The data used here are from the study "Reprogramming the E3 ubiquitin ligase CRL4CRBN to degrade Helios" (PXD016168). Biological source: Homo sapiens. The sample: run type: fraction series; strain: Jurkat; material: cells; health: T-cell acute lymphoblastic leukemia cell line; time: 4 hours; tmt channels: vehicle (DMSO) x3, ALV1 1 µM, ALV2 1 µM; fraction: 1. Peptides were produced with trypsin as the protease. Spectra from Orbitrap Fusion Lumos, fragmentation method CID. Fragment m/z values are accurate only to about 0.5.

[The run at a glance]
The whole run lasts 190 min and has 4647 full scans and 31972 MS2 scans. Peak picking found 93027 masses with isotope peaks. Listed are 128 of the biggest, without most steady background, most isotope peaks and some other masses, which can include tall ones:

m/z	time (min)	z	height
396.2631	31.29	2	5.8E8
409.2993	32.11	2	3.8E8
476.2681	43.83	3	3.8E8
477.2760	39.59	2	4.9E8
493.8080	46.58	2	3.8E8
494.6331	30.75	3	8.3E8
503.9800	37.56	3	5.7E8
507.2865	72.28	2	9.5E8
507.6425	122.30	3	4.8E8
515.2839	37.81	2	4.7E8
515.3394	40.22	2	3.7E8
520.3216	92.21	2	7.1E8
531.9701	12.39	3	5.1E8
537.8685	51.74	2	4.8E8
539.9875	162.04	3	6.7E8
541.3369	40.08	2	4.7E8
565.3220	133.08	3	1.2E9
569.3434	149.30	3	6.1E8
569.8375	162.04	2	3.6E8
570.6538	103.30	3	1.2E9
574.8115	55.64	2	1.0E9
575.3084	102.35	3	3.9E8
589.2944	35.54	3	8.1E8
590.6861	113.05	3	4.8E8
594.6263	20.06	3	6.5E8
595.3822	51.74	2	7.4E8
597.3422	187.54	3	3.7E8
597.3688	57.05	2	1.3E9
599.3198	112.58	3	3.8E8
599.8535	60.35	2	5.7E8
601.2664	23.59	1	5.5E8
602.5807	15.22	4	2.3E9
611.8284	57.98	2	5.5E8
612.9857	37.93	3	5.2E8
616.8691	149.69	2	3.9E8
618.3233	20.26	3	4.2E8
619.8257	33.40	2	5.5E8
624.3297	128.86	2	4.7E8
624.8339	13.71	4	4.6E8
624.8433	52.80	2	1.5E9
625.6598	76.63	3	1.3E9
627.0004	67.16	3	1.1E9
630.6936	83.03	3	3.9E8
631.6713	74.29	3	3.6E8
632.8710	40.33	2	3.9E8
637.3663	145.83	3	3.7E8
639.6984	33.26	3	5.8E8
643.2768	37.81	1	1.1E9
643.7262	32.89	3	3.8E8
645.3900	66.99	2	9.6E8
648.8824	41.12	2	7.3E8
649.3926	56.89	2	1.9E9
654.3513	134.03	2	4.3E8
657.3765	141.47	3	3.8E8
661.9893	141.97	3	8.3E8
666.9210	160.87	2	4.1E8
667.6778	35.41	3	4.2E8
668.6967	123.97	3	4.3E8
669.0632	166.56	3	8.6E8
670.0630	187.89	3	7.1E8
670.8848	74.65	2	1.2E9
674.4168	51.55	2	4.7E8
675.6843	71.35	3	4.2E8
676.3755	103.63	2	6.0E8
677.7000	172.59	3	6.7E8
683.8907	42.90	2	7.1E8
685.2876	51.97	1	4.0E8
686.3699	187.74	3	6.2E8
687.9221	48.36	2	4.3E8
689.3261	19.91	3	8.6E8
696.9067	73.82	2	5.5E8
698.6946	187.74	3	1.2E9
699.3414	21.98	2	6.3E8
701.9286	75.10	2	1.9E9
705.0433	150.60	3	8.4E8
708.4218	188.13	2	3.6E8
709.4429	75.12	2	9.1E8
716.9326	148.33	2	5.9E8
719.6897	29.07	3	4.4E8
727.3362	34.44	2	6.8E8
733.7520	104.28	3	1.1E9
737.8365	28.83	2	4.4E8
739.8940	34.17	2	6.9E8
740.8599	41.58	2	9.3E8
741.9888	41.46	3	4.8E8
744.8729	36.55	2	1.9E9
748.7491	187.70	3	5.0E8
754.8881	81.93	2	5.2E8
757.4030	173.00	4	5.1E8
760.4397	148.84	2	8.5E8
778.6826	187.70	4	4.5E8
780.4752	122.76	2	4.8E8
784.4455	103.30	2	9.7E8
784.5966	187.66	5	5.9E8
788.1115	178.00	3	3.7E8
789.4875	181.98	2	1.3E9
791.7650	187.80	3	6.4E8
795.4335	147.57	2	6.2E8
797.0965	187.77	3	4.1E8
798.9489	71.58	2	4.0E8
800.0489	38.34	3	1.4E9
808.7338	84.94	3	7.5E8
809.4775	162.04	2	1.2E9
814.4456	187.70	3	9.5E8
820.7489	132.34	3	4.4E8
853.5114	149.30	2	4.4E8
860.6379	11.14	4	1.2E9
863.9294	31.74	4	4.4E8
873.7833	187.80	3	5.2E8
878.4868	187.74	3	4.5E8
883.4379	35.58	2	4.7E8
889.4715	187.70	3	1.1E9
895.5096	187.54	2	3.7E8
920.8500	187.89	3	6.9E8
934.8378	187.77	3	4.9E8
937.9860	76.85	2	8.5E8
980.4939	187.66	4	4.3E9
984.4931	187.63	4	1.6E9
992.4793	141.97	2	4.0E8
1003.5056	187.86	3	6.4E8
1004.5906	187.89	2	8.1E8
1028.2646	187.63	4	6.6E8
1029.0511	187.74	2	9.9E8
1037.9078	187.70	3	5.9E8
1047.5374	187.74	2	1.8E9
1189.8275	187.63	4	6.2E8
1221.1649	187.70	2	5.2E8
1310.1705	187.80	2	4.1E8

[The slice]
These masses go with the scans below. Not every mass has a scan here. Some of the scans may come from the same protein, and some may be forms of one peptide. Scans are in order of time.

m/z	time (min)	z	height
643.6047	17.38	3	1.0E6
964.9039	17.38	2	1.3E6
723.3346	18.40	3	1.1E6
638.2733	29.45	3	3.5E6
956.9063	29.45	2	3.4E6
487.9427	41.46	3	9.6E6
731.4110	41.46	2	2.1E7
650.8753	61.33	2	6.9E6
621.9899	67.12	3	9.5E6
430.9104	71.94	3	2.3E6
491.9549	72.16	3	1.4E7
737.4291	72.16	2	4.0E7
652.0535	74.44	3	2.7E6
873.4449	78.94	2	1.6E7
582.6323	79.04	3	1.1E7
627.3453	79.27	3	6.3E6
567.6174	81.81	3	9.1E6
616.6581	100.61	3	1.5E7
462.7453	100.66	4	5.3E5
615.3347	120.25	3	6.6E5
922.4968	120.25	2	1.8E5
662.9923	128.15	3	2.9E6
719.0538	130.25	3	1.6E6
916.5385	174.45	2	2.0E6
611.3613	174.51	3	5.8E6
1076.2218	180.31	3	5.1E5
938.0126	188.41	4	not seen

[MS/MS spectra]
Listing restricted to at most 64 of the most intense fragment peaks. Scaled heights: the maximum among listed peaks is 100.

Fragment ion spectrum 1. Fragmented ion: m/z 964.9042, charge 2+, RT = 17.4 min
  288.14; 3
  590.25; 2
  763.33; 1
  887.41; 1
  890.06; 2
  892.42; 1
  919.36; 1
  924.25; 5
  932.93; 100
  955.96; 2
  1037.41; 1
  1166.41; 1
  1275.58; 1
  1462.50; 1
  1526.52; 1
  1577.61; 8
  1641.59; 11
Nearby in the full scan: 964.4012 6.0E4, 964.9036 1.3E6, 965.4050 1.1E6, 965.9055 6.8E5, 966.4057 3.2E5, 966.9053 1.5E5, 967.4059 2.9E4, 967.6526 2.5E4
Leading candidate: [TMT6plex]-AC[Carbamidomethyl]EM[Oxidation]NGEEC[Carbamidomethyl]AEDLR, 90%
Protein: DNA-binding protein Ikaros (IKZF1, Q13422)
Marked peaks: 288.14: y2, 590.25: b3, 763.33: y6, 1037.41: b7, 1166.41: b8, 1526.52: b11, 1641.59: b12

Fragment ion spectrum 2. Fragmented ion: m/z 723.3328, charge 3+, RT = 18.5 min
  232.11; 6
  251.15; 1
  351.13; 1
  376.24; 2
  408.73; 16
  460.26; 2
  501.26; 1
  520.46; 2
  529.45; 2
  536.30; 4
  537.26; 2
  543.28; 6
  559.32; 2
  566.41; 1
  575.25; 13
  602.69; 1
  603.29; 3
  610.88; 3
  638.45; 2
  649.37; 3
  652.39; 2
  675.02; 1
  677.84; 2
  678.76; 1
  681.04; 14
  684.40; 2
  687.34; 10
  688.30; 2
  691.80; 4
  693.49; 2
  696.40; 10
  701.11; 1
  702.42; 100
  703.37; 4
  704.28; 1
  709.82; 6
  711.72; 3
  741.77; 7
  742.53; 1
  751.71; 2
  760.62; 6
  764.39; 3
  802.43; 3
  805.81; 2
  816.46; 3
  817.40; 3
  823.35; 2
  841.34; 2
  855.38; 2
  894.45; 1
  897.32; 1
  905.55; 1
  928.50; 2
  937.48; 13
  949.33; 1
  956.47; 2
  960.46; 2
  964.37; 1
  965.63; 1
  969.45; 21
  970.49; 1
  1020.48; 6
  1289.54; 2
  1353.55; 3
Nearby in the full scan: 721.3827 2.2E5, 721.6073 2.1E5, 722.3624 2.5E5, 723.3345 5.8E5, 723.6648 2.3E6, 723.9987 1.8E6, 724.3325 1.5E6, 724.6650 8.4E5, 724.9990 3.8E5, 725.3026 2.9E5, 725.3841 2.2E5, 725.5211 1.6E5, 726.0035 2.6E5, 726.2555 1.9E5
Leading candidate: [TMT6plex]-EETN[Deamidated]HSEM[Oxidation]AEDLC[Carbamidomethyl]K[TMT6plex], 90%
Protein: DNA-binding protein Ikaros (IKZF1, Q13422)
Marked peaks: 460.26: a2, 536.30: y2, 537.26: y2 M+1, 638.45: b9^2+, 649.37: y3, 687.34: b4-17, 688.30: b4-17 M+1, 702.42: b10^2+, 760.62: b11^2+, 764.39: y4

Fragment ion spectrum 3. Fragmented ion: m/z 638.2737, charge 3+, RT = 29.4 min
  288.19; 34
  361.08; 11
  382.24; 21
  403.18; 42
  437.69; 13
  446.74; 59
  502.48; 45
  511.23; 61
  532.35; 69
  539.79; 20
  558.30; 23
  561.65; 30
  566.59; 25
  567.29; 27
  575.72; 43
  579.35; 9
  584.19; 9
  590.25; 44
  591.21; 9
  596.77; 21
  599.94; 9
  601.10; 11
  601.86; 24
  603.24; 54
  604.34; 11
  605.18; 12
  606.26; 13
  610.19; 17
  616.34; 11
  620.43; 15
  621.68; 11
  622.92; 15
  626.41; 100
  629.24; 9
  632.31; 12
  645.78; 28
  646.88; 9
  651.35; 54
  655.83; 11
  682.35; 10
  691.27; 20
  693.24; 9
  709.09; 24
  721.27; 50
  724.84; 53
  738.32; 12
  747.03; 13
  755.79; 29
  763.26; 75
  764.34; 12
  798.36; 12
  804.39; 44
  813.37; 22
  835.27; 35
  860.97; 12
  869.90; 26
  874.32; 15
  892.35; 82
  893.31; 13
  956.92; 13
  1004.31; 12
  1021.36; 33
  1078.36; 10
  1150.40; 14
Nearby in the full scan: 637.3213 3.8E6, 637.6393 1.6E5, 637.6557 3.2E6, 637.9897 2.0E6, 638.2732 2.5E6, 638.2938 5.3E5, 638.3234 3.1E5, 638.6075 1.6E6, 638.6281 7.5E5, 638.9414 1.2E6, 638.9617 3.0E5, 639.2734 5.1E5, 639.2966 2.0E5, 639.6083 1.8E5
Relative to scan 1, this peptide measures about 15.99 Da lighter. Shared peaks include scan 1's b3, y2 and y6. Shifted by that mass: that scan's b8 to 1150.40.
Leading candidate: [TMT6plex]-AC[Carbamidomethyl]EMNGEEC[Carbamidomethyl]AEDLR, 99%
Protein: DNA-binding protein Ikaros (IKZF1, Q13422)
Marked peaks: 288.19: y2, 382.24: y6^2+, 403.18: y3, 446.74: y7^2+, 511.23: y8^2+ or b7^2+, 532.35: y4, 539.79: y9^2+, 575.72: b8^2+, 590.25: b3, 591.21: b3 M+1, 596.77: y10^2+, 603.24: y5, 604.34: y5 M+1, 632.31: precursor-18^3+, 655.83: b9^2+, 682.35: b10-18^2+, 691.27: b10^2+, 693.24: a4, 721.27: b4, 755.79: b11^2+, 763.26: y6, 764.34: y6 M+1, 804.39: b12-18^2+, 813.37: b12^2+, 835.27: b5, 860.97: b13-18^2+, 869.90: b13^2+, 874.32: b6-18 or y7-18, 892.35: y7 or b6, 1004.31: y8-17 or b7-17, 1021.36: y8 or b7, 1078.36: y9, 1150.40: b8

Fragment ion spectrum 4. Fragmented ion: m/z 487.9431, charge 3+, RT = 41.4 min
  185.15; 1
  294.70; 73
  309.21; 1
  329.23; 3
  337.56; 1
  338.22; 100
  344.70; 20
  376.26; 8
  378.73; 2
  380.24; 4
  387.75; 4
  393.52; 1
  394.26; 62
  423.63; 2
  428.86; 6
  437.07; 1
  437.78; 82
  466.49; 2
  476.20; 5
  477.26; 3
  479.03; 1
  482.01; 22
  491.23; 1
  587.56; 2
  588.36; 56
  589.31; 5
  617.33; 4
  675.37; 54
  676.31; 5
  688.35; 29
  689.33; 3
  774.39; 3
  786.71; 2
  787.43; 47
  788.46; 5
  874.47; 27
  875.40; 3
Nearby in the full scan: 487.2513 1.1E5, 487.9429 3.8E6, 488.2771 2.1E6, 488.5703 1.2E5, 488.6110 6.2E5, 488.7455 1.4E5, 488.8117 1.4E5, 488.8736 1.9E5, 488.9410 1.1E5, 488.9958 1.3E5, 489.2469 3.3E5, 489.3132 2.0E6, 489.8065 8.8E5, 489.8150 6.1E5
Leading candidate: [TMT6plex]-IC[Carbamidomethyl]NAVSPDK[TMT6plex], 99%
Protein: Bifunctional methylenetetrahydrofolate dehydrogenase/cyclohydrolase, mitochondrial (MTHFD2, P13995)
Marked peaks: 294.70: y3^2+, 329.23: y4-18^2+, 338.22: y4^2+, 344.70: b4^2+, 376.26: y1, 387.75: y5^2+, 394.26: b5^2+, 428.86: b6-18^2+, 437.78: b6^2+, 482.01: precursor-18^3+, 588.36: y3, 617.33: b3, 675.37: y4, 676.31: y4 M+1, 688.35: b4, 689.33: b4 M+1, 774.39: y5, 787.43: b5, 788.46: b5 M+1, 874.47: b6, 875.40: b6 M+1

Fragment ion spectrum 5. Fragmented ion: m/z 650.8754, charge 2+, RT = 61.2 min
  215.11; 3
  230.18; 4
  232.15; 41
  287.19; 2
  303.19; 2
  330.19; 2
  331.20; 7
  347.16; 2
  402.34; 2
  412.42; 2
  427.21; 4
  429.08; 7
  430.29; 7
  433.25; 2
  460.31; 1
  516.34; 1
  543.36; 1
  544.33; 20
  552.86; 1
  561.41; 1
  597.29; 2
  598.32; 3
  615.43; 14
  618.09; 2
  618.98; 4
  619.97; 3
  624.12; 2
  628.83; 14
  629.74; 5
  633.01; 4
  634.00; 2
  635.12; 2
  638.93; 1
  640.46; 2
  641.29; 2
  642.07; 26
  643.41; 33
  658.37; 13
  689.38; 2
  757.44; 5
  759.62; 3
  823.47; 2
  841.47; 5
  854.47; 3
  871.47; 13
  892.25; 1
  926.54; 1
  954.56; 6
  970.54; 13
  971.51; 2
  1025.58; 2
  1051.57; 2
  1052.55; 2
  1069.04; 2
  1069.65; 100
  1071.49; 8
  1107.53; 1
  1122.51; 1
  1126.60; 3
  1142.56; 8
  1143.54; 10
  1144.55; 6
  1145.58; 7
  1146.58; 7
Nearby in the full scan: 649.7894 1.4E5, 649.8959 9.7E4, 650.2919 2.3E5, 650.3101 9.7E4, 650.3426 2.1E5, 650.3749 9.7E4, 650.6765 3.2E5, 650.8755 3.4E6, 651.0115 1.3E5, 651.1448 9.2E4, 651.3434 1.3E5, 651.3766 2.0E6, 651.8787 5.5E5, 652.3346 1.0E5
Leading candidate: [TMT6plex]-TVNVPTLDGR, 99%
Protein: DnaJ homolog subfamily B member 1 (DNAJB1, P25685)
Marked peaks: 215.11: y2-17, 232.15: y2, 303.19: a1, 331.20: b1, 347.16: y3, 427.21: y8-18^2+, 430.29: b2, 544.33: b3, 615.43: a4, 641.29: y6-17, 642.07: precursor-18^2+, 643.41: b4, 658.37: y6, 757.44: y7, 841.47: b6, 854.47: y8-17, 871.47: y8, 954.56: b7, 970.54: y9, 971.51: y9 M+1, 1051.57: b8-18, 1069.65: b8, 1126.60: b9

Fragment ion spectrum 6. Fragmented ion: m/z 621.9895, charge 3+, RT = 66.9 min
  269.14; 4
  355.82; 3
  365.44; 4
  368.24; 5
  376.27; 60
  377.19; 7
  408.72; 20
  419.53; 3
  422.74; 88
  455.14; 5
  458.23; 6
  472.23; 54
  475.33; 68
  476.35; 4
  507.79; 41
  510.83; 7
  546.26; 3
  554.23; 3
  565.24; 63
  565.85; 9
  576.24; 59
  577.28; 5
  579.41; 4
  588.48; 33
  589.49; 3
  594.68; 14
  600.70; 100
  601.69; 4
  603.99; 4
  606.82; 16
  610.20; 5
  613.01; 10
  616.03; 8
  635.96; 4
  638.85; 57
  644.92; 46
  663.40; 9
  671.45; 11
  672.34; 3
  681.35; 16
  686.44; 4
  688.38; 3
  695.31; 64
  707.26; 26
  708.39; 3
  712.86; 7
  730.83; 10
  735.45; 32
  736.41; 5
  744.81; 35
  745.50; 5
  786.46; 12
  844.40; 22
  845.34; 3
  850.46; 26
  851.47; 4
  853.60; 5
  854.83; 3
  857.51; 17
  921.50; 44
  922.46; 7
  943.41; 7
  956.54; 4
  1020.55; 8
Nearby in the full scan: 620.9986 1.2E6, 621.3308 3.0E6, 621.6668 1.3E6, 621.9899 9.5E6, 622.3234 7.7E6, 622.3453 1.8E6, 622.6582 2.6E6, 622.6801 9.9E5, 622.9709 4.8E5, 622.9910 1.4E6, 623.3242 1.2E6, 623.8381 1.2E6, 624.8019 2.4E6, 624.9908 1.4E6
Leading candidate: [TMT6plex]-AC[Carbamidomethyl]DMHVADM[Oxidation]LVK[TMT6plex], 99%
Protein: Caspase-2 (CASP2, P42575)
Marked peaks: 368.24: y4^2+, 376.27: y1, 377.19: y1 M+1, 422.74: b5^2+, 472.23: b6^2+, 475.33: y2, 476.35: y2 M+1, 507.79: b7^2+, 510.83: y7^2+, 565.24: b8^2+, 576.24: b3, 577.28: b3 M+1, 579.41: y8^2+, 588.48: y3, 589.49: y3 M+1, 638.85: b9^2+, 644.92: y9^2+, 695.31: b10^2+, 707.26: b4, 708.39: b4 M+1, 735.45: y4, 736.41: y4 M+1, 744.81: b11^2+, 844.40: b5, 845.34: b5 M+1, 850.46: y5, 851.47: y5 M+1, 921.50: y6, 922.46: y6 M+1, 943.41: b6, 1020.55: y7

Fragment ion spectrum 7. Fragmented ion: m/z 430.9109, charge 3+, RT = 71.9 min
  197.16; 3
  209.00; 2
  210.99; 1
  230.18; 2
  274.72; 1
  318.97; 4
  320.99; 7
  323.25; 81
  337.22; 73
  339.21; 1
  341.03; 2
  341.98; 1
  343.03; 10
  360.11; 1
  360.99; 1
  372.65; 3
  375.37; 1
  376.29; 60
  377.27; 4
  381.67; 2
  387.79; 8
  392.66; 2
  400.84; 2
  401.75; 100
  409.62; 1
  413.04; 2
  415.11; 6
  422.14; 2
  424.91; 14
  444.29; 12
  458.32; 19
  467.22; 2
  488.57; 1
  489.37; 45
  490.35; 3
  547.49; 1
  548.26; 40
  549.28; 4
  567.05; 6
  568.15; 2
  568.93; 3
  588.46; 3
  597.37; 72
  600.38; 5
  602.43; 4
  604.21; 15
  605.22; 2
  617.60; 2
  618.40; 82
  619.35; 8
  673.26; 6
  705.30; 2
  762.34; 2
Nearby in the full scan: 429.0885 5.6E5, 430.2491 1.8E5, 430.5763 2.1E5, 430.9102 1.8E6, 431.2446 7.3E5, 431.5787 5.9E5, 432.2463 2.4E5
Leading candidate: [TMT6plex]-PC[Carbamidomethyl]GEELK[TMT6plex], 60%
Marked peaks: 337.22: b4^2+, 376.29: y1, 377.27: y1 M+1, 401.75: b5^2+, 424.91: precursor-18^3+, 458.32: b6^2+, 489.37: y2, 490.35: y2 M+1, 600.38: y3-18, 618.40: y3, 619.35: y3 M+1, 673.26: b4

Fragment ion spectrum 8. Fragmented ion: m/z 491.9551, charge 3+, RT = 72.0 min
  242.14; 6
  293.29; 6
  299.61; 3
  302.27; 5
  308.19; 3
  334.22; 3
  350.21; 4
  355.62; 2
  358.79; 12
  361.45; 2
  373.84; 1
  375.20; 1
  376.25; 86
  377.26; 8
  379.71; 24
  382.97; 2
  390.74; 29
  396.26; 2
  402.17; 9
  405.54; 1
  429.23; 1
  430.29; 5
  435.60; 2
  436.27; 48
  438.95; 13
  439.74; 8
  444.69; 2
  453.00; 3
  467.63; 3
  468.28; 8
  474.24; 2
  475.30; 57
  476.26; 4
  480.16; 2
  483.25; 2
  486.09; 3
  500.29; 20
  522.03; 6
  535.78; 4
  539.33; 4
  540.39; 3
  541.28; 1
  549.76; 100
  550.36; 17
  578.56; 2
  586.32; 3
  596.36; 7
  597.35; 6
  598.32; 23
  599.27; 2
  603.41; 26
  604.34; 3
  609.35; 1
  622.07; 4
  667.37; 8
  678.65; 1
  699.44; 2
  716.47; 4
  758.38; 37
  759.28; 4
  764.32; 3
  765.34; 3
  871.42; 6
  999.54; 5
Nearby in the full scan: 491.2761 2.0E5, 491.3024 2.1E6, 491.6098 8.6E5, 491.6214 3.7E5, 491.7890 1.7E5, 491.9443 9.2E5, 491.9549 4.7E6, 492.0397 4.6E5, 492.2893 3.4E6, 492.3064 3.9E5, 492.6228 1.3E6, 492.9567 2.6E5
Leading candidate: [TMT6plex]-DGPVC[Carbamidomethyl]LQVK[TMT6plex], 99%
Protein: Caspase-2 (CASP2, P42575)
Marked peaks: 299.61: b4^2+, 302.27: y3^2+, 358.79: y4^2+, 376.25: y1, 377.26: y1 M+1, 379.71: b5^2+, 402.17: b2, 436.27: b6^2+, 438.95: y5^2+, 475.30: y2, 476.26: y2 M+1, 500.29: b7^2+, 549.76: b8^2+, 586.32: y3-17, 598.32: b4, 599.27: b4 M+1, 603.41: y3, 604.34: y3 M+1, 699.44: y4-17, 716.47: y4, 758.38: b5, 759.28: b5 M+1, 871.42: b6, 999.54: b7

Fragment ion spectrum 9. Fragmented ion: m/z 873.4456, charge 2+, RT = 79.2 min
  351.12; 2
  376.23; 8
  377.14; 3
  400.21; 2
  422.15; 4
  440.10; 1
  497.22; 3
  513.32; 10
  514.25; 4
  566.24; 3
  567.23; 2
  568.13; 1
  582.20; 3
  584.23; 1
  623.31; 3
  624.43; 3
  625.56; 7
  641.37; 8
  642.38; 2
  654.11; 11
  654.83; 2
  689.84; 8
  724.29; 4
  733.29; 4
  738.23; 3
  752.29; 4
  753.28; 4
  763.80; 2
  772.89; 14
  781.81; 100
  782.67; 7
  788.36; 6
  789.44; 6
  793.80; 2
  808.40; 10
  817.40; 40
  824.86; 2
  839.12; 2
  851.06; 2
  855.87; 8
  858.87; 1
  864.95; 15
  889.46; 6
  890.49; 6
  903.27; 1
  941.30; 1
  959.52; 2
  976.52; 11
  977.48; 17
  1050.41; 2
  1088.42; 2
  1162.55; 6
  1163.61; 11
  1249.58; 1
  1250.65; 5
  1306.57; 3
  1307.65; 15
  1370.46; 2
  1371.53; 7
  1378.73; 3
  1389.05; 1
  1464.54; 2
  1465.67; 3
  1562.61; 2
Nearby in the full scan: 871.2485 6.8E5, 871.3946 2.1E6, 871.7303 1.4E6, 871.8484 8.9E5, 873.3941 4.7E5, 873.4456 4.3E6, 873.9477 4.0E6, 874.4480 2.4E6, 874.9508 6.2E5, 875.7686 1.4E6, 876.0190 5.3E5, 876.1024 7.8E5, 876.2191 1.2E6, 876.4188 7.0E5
Leading candidate: [Acetyl]-AAPSAGSWSTFQHK[TMT6plex], 99%
Protein: Caspase-2 (CASP2, P42575)
Marked peaks: 351.12: b4-18, 376.23: y1, 422.15: b5-18, 497.22: b6, 513.32: y2, 514.25: y2 M+1, 566.24: b7-18, 584.23: b7, 623.31: y3-18, 624.43: y3-17, 641.37: y3, 642.38: y3 M+1, 654.11: y9^2+, 752.29: b8-18, 772.89: y12-18^2+ or y12-17^2+, 781.81: y12^2+, 788.36: y4, 808.40: y13-18^2+ or y13-17^2+, 817.40: y13^2+, 889.46: y5, 976.52: y6, 1162.55: y7, 1306.57: y9

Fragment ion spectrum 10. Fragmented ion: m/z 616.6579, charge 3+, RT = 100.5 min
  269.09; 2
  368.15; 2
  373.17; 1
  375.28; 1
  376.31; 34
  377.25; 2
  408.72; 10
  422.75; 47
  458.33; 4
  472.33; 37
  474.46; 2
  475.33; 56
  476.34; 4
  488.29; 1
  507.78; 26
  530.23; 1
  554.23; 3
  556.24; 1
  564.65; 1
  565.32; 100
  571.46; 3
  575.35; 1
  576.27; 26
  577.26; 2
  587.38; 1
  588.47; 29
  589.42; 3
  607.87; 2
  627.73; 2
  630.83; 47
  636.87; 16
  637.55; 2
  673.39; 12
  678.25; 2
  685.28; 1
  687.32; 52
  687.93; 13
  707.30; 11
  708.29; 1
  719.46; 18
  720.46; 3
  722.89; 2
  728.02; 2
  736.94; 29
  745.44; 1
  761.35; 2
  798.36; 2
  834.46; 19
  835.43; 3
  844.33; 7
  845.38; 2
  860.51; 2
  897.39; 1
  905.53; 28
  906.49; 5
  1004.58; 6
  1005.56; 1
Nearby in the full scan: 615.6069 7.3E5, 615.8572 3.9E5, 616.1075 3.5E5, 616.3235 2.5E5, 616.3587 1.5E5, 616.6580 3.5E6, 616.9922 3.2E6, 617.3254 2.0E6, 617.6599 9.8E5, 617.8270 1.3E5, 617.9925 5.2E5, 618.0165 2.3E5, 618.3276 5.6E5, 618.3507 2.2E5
Against scan 6, the neutral mass is about 15.99 Da lighter. Recurring here: scan 6's b5, b5^2+, b6^2+, b7^2+, b8^2+, y1, y2 and y3. Shifted by that mass, divided by the ion's charge: scan 6's b9^2+ to 630.83, b10^2+ to 687.32, b11^2+ to 736.94, y4 to 719.46, y5 to 834.46.
Leading candidate: [TMT6plex]-AC[Carbamidomethyl]DMHVADMLVK[TMT6plex], 99%
Protein: Caspase-2 (CASP2, P42575)
Marked peaks: 376.31: y1, 377.25: y1 M+1, 422.75: b5^2+, 458.33: y2-17, 472.33: b6^2+, 475.33: y2, 476.34: y2 M+1, 507.78: b7^2+, 565.32: b8^2+, 576.27: b3, 577.26: b3 M+1, 588.47: y3, 589.42: y3 M+1, 630.83: b9^2+, 636.87: y9^2+, 678.25: b10-18^2+, 687.32: b10^2+, 707.30: b4, 708.29: b4 M+1, 719.46: y4, 720.46: y4 M+1, 736.94: b11^2+, 834.46: y5, 835.43: y5 M+1, 844.33: b5, 845.38: b5 M+1, 905.53: y6, 906.49: y6 M+1, 1004.58: y7, 1005.56: y7 M+1

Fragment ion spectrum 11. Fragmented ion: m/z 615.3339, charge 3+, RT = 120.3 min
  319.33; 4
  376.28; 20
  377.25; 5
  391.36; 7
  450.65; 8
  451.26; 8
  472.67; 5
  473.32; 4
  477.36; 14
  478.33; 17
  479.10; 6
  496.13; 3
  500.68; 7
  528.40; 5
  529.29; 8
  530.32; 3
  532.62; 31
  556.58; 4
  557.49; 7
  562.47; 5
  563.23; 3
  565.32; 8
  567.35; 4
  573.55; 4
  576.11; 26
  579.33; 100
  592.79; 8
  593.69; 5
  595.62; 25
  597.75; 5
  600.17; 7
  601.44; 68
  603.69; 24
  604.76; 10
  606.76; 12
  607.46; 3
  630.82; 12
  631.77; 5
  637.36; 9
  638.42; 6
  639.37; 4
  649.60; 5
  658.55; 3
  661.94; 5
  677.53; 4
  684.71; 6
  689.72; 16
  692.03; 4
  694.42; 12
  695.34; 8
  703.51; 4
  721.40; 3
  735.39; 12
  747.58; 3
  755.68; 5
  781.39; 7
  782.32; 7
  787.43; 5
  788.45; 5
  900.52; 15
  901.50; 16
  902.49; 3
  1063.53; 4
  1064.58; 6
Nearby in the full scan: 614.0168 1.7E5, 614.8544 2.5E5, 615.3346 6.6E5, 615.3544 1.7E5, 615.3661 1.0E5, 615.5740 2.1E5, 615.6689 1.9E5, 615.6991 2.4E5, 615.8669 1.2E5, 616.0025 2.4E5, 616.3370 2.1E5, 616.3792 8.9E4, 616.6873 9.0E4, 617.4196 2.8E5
Leading candidate: [TMT6plex]-VSLEEIYSGC[Carbamidomethyl]TK[TMT6plex], 90%
Protein: DnaJ homolog subfamily B member 1 (DNAJB1, P25685) (or a close relative)
Marked peaks: 376.28: y1, 377.25: y1 M+1, 451.26: b6^2+, 477.36: y2, 532.62: b7^2+, 576.11: b8^2+, 595.62: b9-18^2+, 637.36: y3, 694.42: y4, 781.39: y5, 787.43: b5, 900.52: b6, 1063.53: b7

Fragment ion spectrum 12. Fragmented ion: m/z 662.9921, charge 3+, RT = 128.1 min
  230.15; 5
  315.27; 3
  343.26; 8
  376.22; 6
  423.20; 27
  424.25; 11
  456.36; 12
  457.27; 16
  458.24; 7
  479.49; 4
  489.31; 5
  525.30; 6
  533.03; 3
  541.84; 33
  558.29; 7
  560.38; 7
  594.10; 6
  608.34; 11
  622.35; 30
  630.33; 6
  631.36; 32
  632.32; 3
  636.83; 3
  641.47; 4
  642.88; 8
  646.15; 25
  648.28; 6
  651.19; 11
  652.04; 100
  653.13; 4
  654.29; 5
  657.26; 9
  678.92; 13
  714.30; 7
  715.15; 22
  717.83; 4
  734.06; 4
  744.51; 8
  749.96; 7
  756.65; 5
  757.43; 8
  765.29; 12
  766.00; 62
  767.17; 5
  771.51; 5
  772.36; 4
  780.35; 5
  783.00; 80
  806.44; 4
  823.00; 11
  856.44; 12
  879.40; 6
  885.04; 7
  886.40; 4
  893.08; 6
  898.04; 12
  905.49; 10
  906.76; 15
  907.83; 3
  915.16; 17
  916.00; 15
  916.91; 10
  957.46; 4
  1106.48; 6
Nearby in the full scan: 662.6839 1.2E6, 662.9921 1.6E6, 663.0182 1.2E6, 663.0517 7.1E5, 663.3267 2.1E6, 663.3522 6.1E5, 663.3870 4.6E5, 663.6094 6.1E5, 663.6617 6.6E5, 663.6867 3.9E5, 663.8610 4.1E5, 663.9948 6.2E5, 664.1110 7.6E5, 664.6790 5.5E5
Leading candidate: unknown

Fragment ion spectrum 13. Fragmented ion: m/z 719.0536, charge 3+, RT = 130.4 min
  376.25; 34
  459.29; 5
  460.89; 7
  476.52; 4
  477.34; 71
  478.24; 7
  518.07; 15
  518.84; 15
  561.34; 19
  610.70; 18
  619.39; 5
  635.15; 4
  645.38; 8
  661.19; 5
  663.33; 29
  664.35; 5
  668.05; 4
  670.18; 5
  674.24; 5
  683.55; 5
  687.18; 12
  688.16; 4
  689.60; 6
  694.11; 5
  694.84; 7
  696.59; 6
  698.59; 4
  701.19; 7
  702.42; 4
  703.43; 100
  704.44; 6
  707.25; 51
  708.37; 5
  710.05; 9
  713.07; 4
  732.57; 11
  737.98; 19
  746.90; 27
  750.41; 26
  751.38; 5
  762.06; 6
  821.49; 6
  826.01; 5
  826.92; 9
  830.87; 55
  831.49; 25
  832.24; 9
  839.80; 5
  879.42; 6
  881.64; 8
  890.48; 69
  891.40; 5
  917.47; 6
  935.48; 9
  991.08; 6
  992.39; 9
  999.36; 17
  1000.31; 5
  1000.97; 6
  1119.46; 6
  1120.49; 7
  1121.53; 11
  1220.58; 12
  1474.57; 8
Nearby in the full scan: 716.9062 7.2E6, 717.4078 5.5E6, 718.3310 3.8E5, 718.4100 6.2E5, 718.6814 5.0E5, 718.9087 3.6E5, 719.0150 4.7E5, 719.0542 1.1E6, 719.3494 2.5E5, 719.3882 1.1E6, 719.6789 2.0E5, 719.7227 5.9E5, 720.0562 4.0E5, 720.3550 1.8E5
Leading candidate: [TMT6plex]-VGEYSNLEVNASWTK[TMT6plex], 99%
Protein: Endoribonuclease Dicer (DICER1, Q9UPY3)
Marked peaks: 376.25: y1, 459.29: y2-18, 477.34: y2, 478.24: y2 M+1, 518.07: y7^2+, 561.34: b8^2+, 610.70: b9^2+, 645.38: y3-18, 663.33: y3, 664.35: y3 M+1, 668.05: b10^2+, 703.43: b11^2+, 737.98: b12-18^2+, 746.90: b12^2+, 750.41: y4, 751.38: y4 M+1, 821.49: y5, 830.87: b13-18^2+, 839.80: b13^2+, 879.42: b6, 890.48: b14^2+, 917.47: y6-18, 935.48: y6, 992.39: b7, 1121.53: b8, 1220.58: b9

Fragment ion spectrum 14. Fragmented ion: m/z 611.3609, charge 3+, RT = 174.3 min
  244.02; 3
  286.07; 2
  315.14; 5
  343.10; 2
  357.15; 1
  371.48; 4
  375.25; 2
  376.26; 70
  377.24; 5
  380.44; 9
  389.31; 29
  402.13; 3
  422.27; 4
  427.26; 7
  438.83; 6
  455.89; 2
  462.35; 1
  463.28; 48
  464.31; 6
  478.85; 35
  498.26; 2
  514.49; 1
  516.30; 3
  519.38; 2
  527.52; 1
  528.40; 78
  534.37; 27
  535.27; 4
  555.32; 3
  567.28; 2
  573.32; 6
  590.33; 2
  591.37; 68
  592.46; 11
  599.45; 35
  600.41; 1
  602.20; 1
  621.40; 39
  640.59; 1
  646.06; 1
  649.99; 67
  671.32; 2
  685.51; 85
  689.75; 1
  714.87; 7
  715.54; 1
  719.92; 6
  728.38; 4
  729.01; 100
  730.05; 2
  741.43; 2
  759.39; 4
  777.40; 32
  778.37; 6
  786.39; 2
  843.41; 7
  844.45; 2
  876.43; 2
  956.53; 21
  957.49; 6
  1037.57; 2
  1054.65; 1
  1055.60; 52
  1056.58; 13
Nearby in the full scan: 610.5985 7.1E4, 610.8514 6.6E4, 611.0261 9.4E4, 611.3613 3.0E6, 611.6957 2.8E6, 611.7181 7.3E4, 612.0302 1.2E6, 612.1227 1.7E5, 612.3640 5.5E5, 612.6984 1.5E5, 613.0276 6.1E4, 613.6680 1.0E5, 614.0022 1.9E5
Leading candidate: [TMT6plex]-SIQLDGLVWGASK[TMT6plex], 99%
Protein: Elongation factor 1-delta (EEF1D, P29692)
Marked peaks: 376.26: y1, 377.24: y1 M+1, 380.44: y5-18^2+, 389.31: y5^2+, 422.27: b6^2+, 438.83: y6^2+, 463.28: y2, 464.31: y2 M+1, 478.85: b7^2+, 516.30: y3-18, 528.40: b8^2+, 534.37: y3, 535.27: y3 M+1, 573.32: y4-18, 591.37: y4, 592.46: y4 M+1, 621.40: b9^2+, 649.99: b10^2+, 671.32: b4, 685.51: b11^2+, 719.92: b12-18^2+, 729.01: b12^2+, 759.39: y5-18, 777.40: y5, 778.37: y5 M+1, 786.39: b5, 843.41: b6, 844.45: b6 M+1, 956.53: b7, 957.49: b7 M+1, 1037.57: b8-18, 1055.60: b8, 1056.58: b8 M+1

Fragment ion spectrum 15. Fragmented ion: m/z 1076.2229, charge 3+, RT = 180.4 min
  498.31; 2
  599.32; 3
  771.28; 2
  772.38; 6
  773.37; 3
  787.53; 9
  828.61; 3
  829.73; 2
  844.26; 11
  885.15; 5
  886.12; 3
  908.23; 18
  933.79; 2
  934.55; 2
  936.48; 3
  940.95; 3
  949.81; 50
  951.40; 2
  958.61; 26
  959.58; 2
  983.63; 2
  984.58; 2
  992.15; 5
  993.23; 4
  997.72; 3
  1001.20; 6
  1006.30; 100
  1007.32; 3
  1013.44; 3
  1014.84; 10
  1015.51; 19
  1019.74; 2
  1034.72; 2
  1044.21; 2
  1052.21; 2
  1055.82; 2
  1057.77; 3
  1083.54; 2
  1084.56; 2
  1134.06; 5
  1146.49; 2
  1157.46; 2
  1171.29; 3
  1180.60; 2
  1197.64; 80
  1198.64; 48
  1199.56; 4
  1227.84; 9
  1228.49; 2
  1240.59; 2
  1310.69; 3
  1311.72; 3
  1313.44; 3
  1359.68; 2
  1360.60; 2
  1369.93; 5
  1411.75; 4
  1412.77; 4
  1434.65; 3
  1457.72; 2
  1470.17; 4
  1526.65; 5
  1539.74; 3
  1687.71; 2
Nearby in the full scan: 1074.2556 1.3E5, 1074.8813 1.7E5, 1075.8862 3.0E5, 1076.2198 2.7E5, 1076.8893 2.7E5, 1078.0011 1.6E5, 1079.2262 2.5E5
Leading candidate: [TMT6plex]-HLM[Oxidation]ELDVSC[Carbamidomethyl]NEIQTIPSQIGNLEALR picked at isotope +1, 80% / [TMT6plex]-HLM[Oxidation]ELDVSC[Carbamidomethyl]N[Deamidated]EIQTIPSQIGNLEALR, 20%
The extra dalton could be deamidation or an isotope peak.
Protein: DISP complex protein LRCH3 (LRCH3, Q96II8)
Marked peaks (best match): 772.38: y7, 773.37: y7 M+1, 787.53: b11^2+, 844.26: b12^2+, 908.23: b13^2+, 949.81: b14-18^2+ or b14-17^2+, 958.61: b14^2+, 984.58: b6, 1006.30: b15-18^2+, 1013.44: y9, 1014.84: b15^2+, 1171.29: b18^2+, 1180.60: y11-17, 1197.64: y11, 1198.64: y11 M+1, 1227.84: b19^2+, 1310.69: y12, 1311.72: y12 M+1, 1369.93: b22^2+, 1411.75: y13, 1412.77: y13 M+1, 1539.74: y14

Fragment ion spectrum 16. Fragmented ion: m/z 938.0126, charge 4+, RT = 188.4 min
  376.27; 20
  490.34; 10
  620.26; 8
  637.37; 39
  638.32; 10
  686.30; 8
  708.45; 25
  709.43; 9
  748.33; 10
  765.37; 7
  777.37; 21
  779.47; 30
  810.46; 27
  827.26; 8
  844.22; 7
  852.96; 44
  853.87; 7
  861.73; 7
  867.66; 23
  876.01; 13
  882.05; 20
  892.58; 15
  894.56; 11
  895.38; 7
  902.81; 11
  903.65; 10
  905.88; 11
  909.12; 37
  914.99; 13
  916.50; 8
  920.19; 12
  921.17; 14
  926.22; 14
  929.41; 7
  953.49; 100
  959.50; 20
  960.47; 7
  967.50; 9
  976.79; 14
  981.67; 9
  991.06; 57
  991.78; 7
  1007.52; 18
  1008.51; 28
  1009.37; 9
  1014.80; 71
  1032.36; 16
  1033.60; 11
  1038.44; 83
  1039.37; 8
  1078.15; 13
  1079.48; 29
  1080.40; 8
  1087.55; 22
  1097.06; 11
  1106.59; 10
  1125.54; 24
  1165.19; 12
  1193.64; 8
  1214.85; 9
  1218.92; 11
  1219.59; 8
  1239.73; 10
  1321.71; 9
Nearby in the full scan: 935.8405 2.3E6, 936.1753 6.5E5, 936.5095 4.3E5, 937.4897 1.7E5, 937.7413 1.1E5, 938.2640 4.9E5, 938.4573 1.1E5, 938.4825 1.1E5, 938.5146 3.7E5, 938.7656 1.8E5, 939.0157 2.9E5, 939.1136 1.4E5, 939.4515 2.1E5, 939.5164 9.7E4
Leading candidate: [TMT6plex]-VGTDLLEEEITK[TMT6plex]FEEHVQSVDIAAFNK[TMT6plex], 99%
Protein: Elongation factor 1-delta (EEF1D, P29692)
Marked peaks: 376.27: y1, 490.34: y2, 637.37: y3, 638.32: y3 M+1, 708.45: y4, 709.43: y4 M+1, 777.37: b16^3+, 779.47: y5, 844.22: y13^2+, 852.96: b18^3+, 892.58: y6, 953.49: b21^3+, 967.50: b13^2+, 991.06: b22^3+, 1007.52: y7, 1014.80: b23^3+, 1032.36: b14^2+, 1038.44: b24^3+, 1087.55: b15-18^2+ or b25^3+, 1097.06: b15^2+, 1106.59: y8, 1125.54: b26^3+, 1165.19: b16^2+, 1193.64: y9, 1214.85: b17^2+, 1321.71: y10

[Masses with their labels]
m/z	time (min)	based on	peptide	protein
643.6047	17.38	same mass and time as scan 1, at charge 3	[TMT6plex]-AC[Carbamidomethyl]EM[Oxidation]NGEEC[Carbamidomethyl]AEDLR	IKZF1
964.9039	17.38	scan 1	[TMT6plex]-AC[Carbamidomethyl]EM[Oxidation]NGEEC[Carbamidomethyl]AEDLR	IKZF1
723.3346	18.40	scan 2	[TMT6plex]-EETN[Deamidated]HSEM[Oxidation]AEDLC[Carbamidomethyl]K[TMT6plex]	IKZF1
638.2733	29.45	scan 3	[TMT6plex]-AC[Carbamidomethyl]EMNGEEC[Carbamidomethyl]AEDLR	IKZF1
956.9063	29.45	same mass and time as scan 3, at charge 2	[TMT6plex]-AC[Carbamidomethyl]EMNGEEC[Carbamidomethyl]AEDLR	IKZF1
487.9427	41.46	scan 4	[TMT6plex]-IC[Carbamidomethyl]NAVSPDK[TMT6plex]	MTHFD2
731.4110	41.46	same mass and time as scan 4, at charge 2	[TMT6plex]-IC[Carbamidomethyl]NAVSPDK[TMT6plex]	MTHFD2
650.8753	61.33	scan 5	[TMT6plex]-TVNVPTLDGR	DNAJB1
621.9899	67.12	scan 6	[TMT6plex]-AC[Carbamidomethyl]DMHVADM[Oxidation]LVK[TMT6plex]	CASP2
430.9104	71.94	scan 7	[TMT6plex]-PC[Carbamidomethyl]GEELK[TMT6plex] (uncertain)	-
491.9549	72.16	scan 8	[TMT6plex]-DGPVC[Carbamidomethyl]LQVK[TMT6plex]	CASP2
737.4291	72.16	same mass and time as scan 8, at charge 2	[TMT6plex]-DGPVC[Carbamidomethyl]LQVK[TMT6plex]	CASP2
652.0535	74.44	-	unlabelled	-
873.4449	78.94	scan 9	[Acetyl]-AAPSAGSWSTFQHK[TMT6plex]	CASP2
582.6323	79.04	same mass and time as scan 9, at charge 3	[Acetyl]-AAPSAGSWSTFQHK[TMT6plex]	CASP2
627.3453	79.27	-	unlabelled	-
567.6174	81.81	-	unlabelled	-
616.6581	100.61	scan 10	[TMT6plex]-AC[Carbamidomethyl]DMHVADMLVK[TMT6plex]	CASP2
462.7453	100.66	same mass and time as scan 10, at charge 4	[TMT6plex]-AC[Carbamidomethyl]DMHVADMLVK[TMT6plex]	CASP2
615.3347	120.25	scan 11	[TMT6plex]-VSLEEIYSGC[Carbamidomethyl]TK[TMT6plex]	DNAJB1 (or a close relative)
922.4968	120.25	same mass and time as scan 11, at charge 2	[TMT6plex]-VSLEEIYSGC[Carbamidomethyl]TK[TMT6plex]	DNAJB1 (or a close relative)
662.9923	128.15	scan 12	unlabelled	-
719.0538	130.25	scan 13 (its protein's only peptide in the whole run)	[TMT6plex]-VGEYSNLEVNASWTK[TMT6plex]	DICER1 (rests on one peptide)
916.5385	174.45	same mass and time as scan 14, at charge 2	[TMT6plex]-SIQLDGLVWGASK[TMT6plex]	EEF1D
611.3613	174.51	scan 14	[TMT6plex]-SIQLDGLVWGASK[TMT6plex]	EEF1D
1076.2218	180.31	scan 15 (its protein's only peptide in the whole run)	[TMT6plex]-HLM[Oxidation]ELDVSC[Carbamidomethyl]NEIQTIPSQIGNLEALR picked at isotope +1 (uncertain)	LRCH3 (rests on one peptide)
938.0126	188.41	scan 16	[TMT6plex]-VGTDLLEEEITK[TMT6plex]FEEHVQSVDIAAFNK[TMT6plex]	EEF1D

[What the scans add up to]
- Scans 1, 2 and 3: 2 peptides of DNA-binding protein Ikaros (IKZF1, Q13422). These scans cover residues 70-83 and 242-255 of its 519 residues.
- Scans 5 and 11: 2 peptides of DnaJ homolog subfamily B member 1 (DNAJB1, P25685). These scans cover residues 170-181 and 270-279 of its 340 residues. 1 of the peptides could also come from a close relative.
- Scans 6, 8, 9 and 10: 3 peptides of Caspase-2 (CASP2, P42575). These scans cover residues 2-15, 169-177 and 398-409 of its 452 residues.
- Scans 14 and 16: 2 peptides of Elongation factor 1-delta (EEF1D, P29692). These scans cover residues 220-232 and 254-280 of its 281 residues.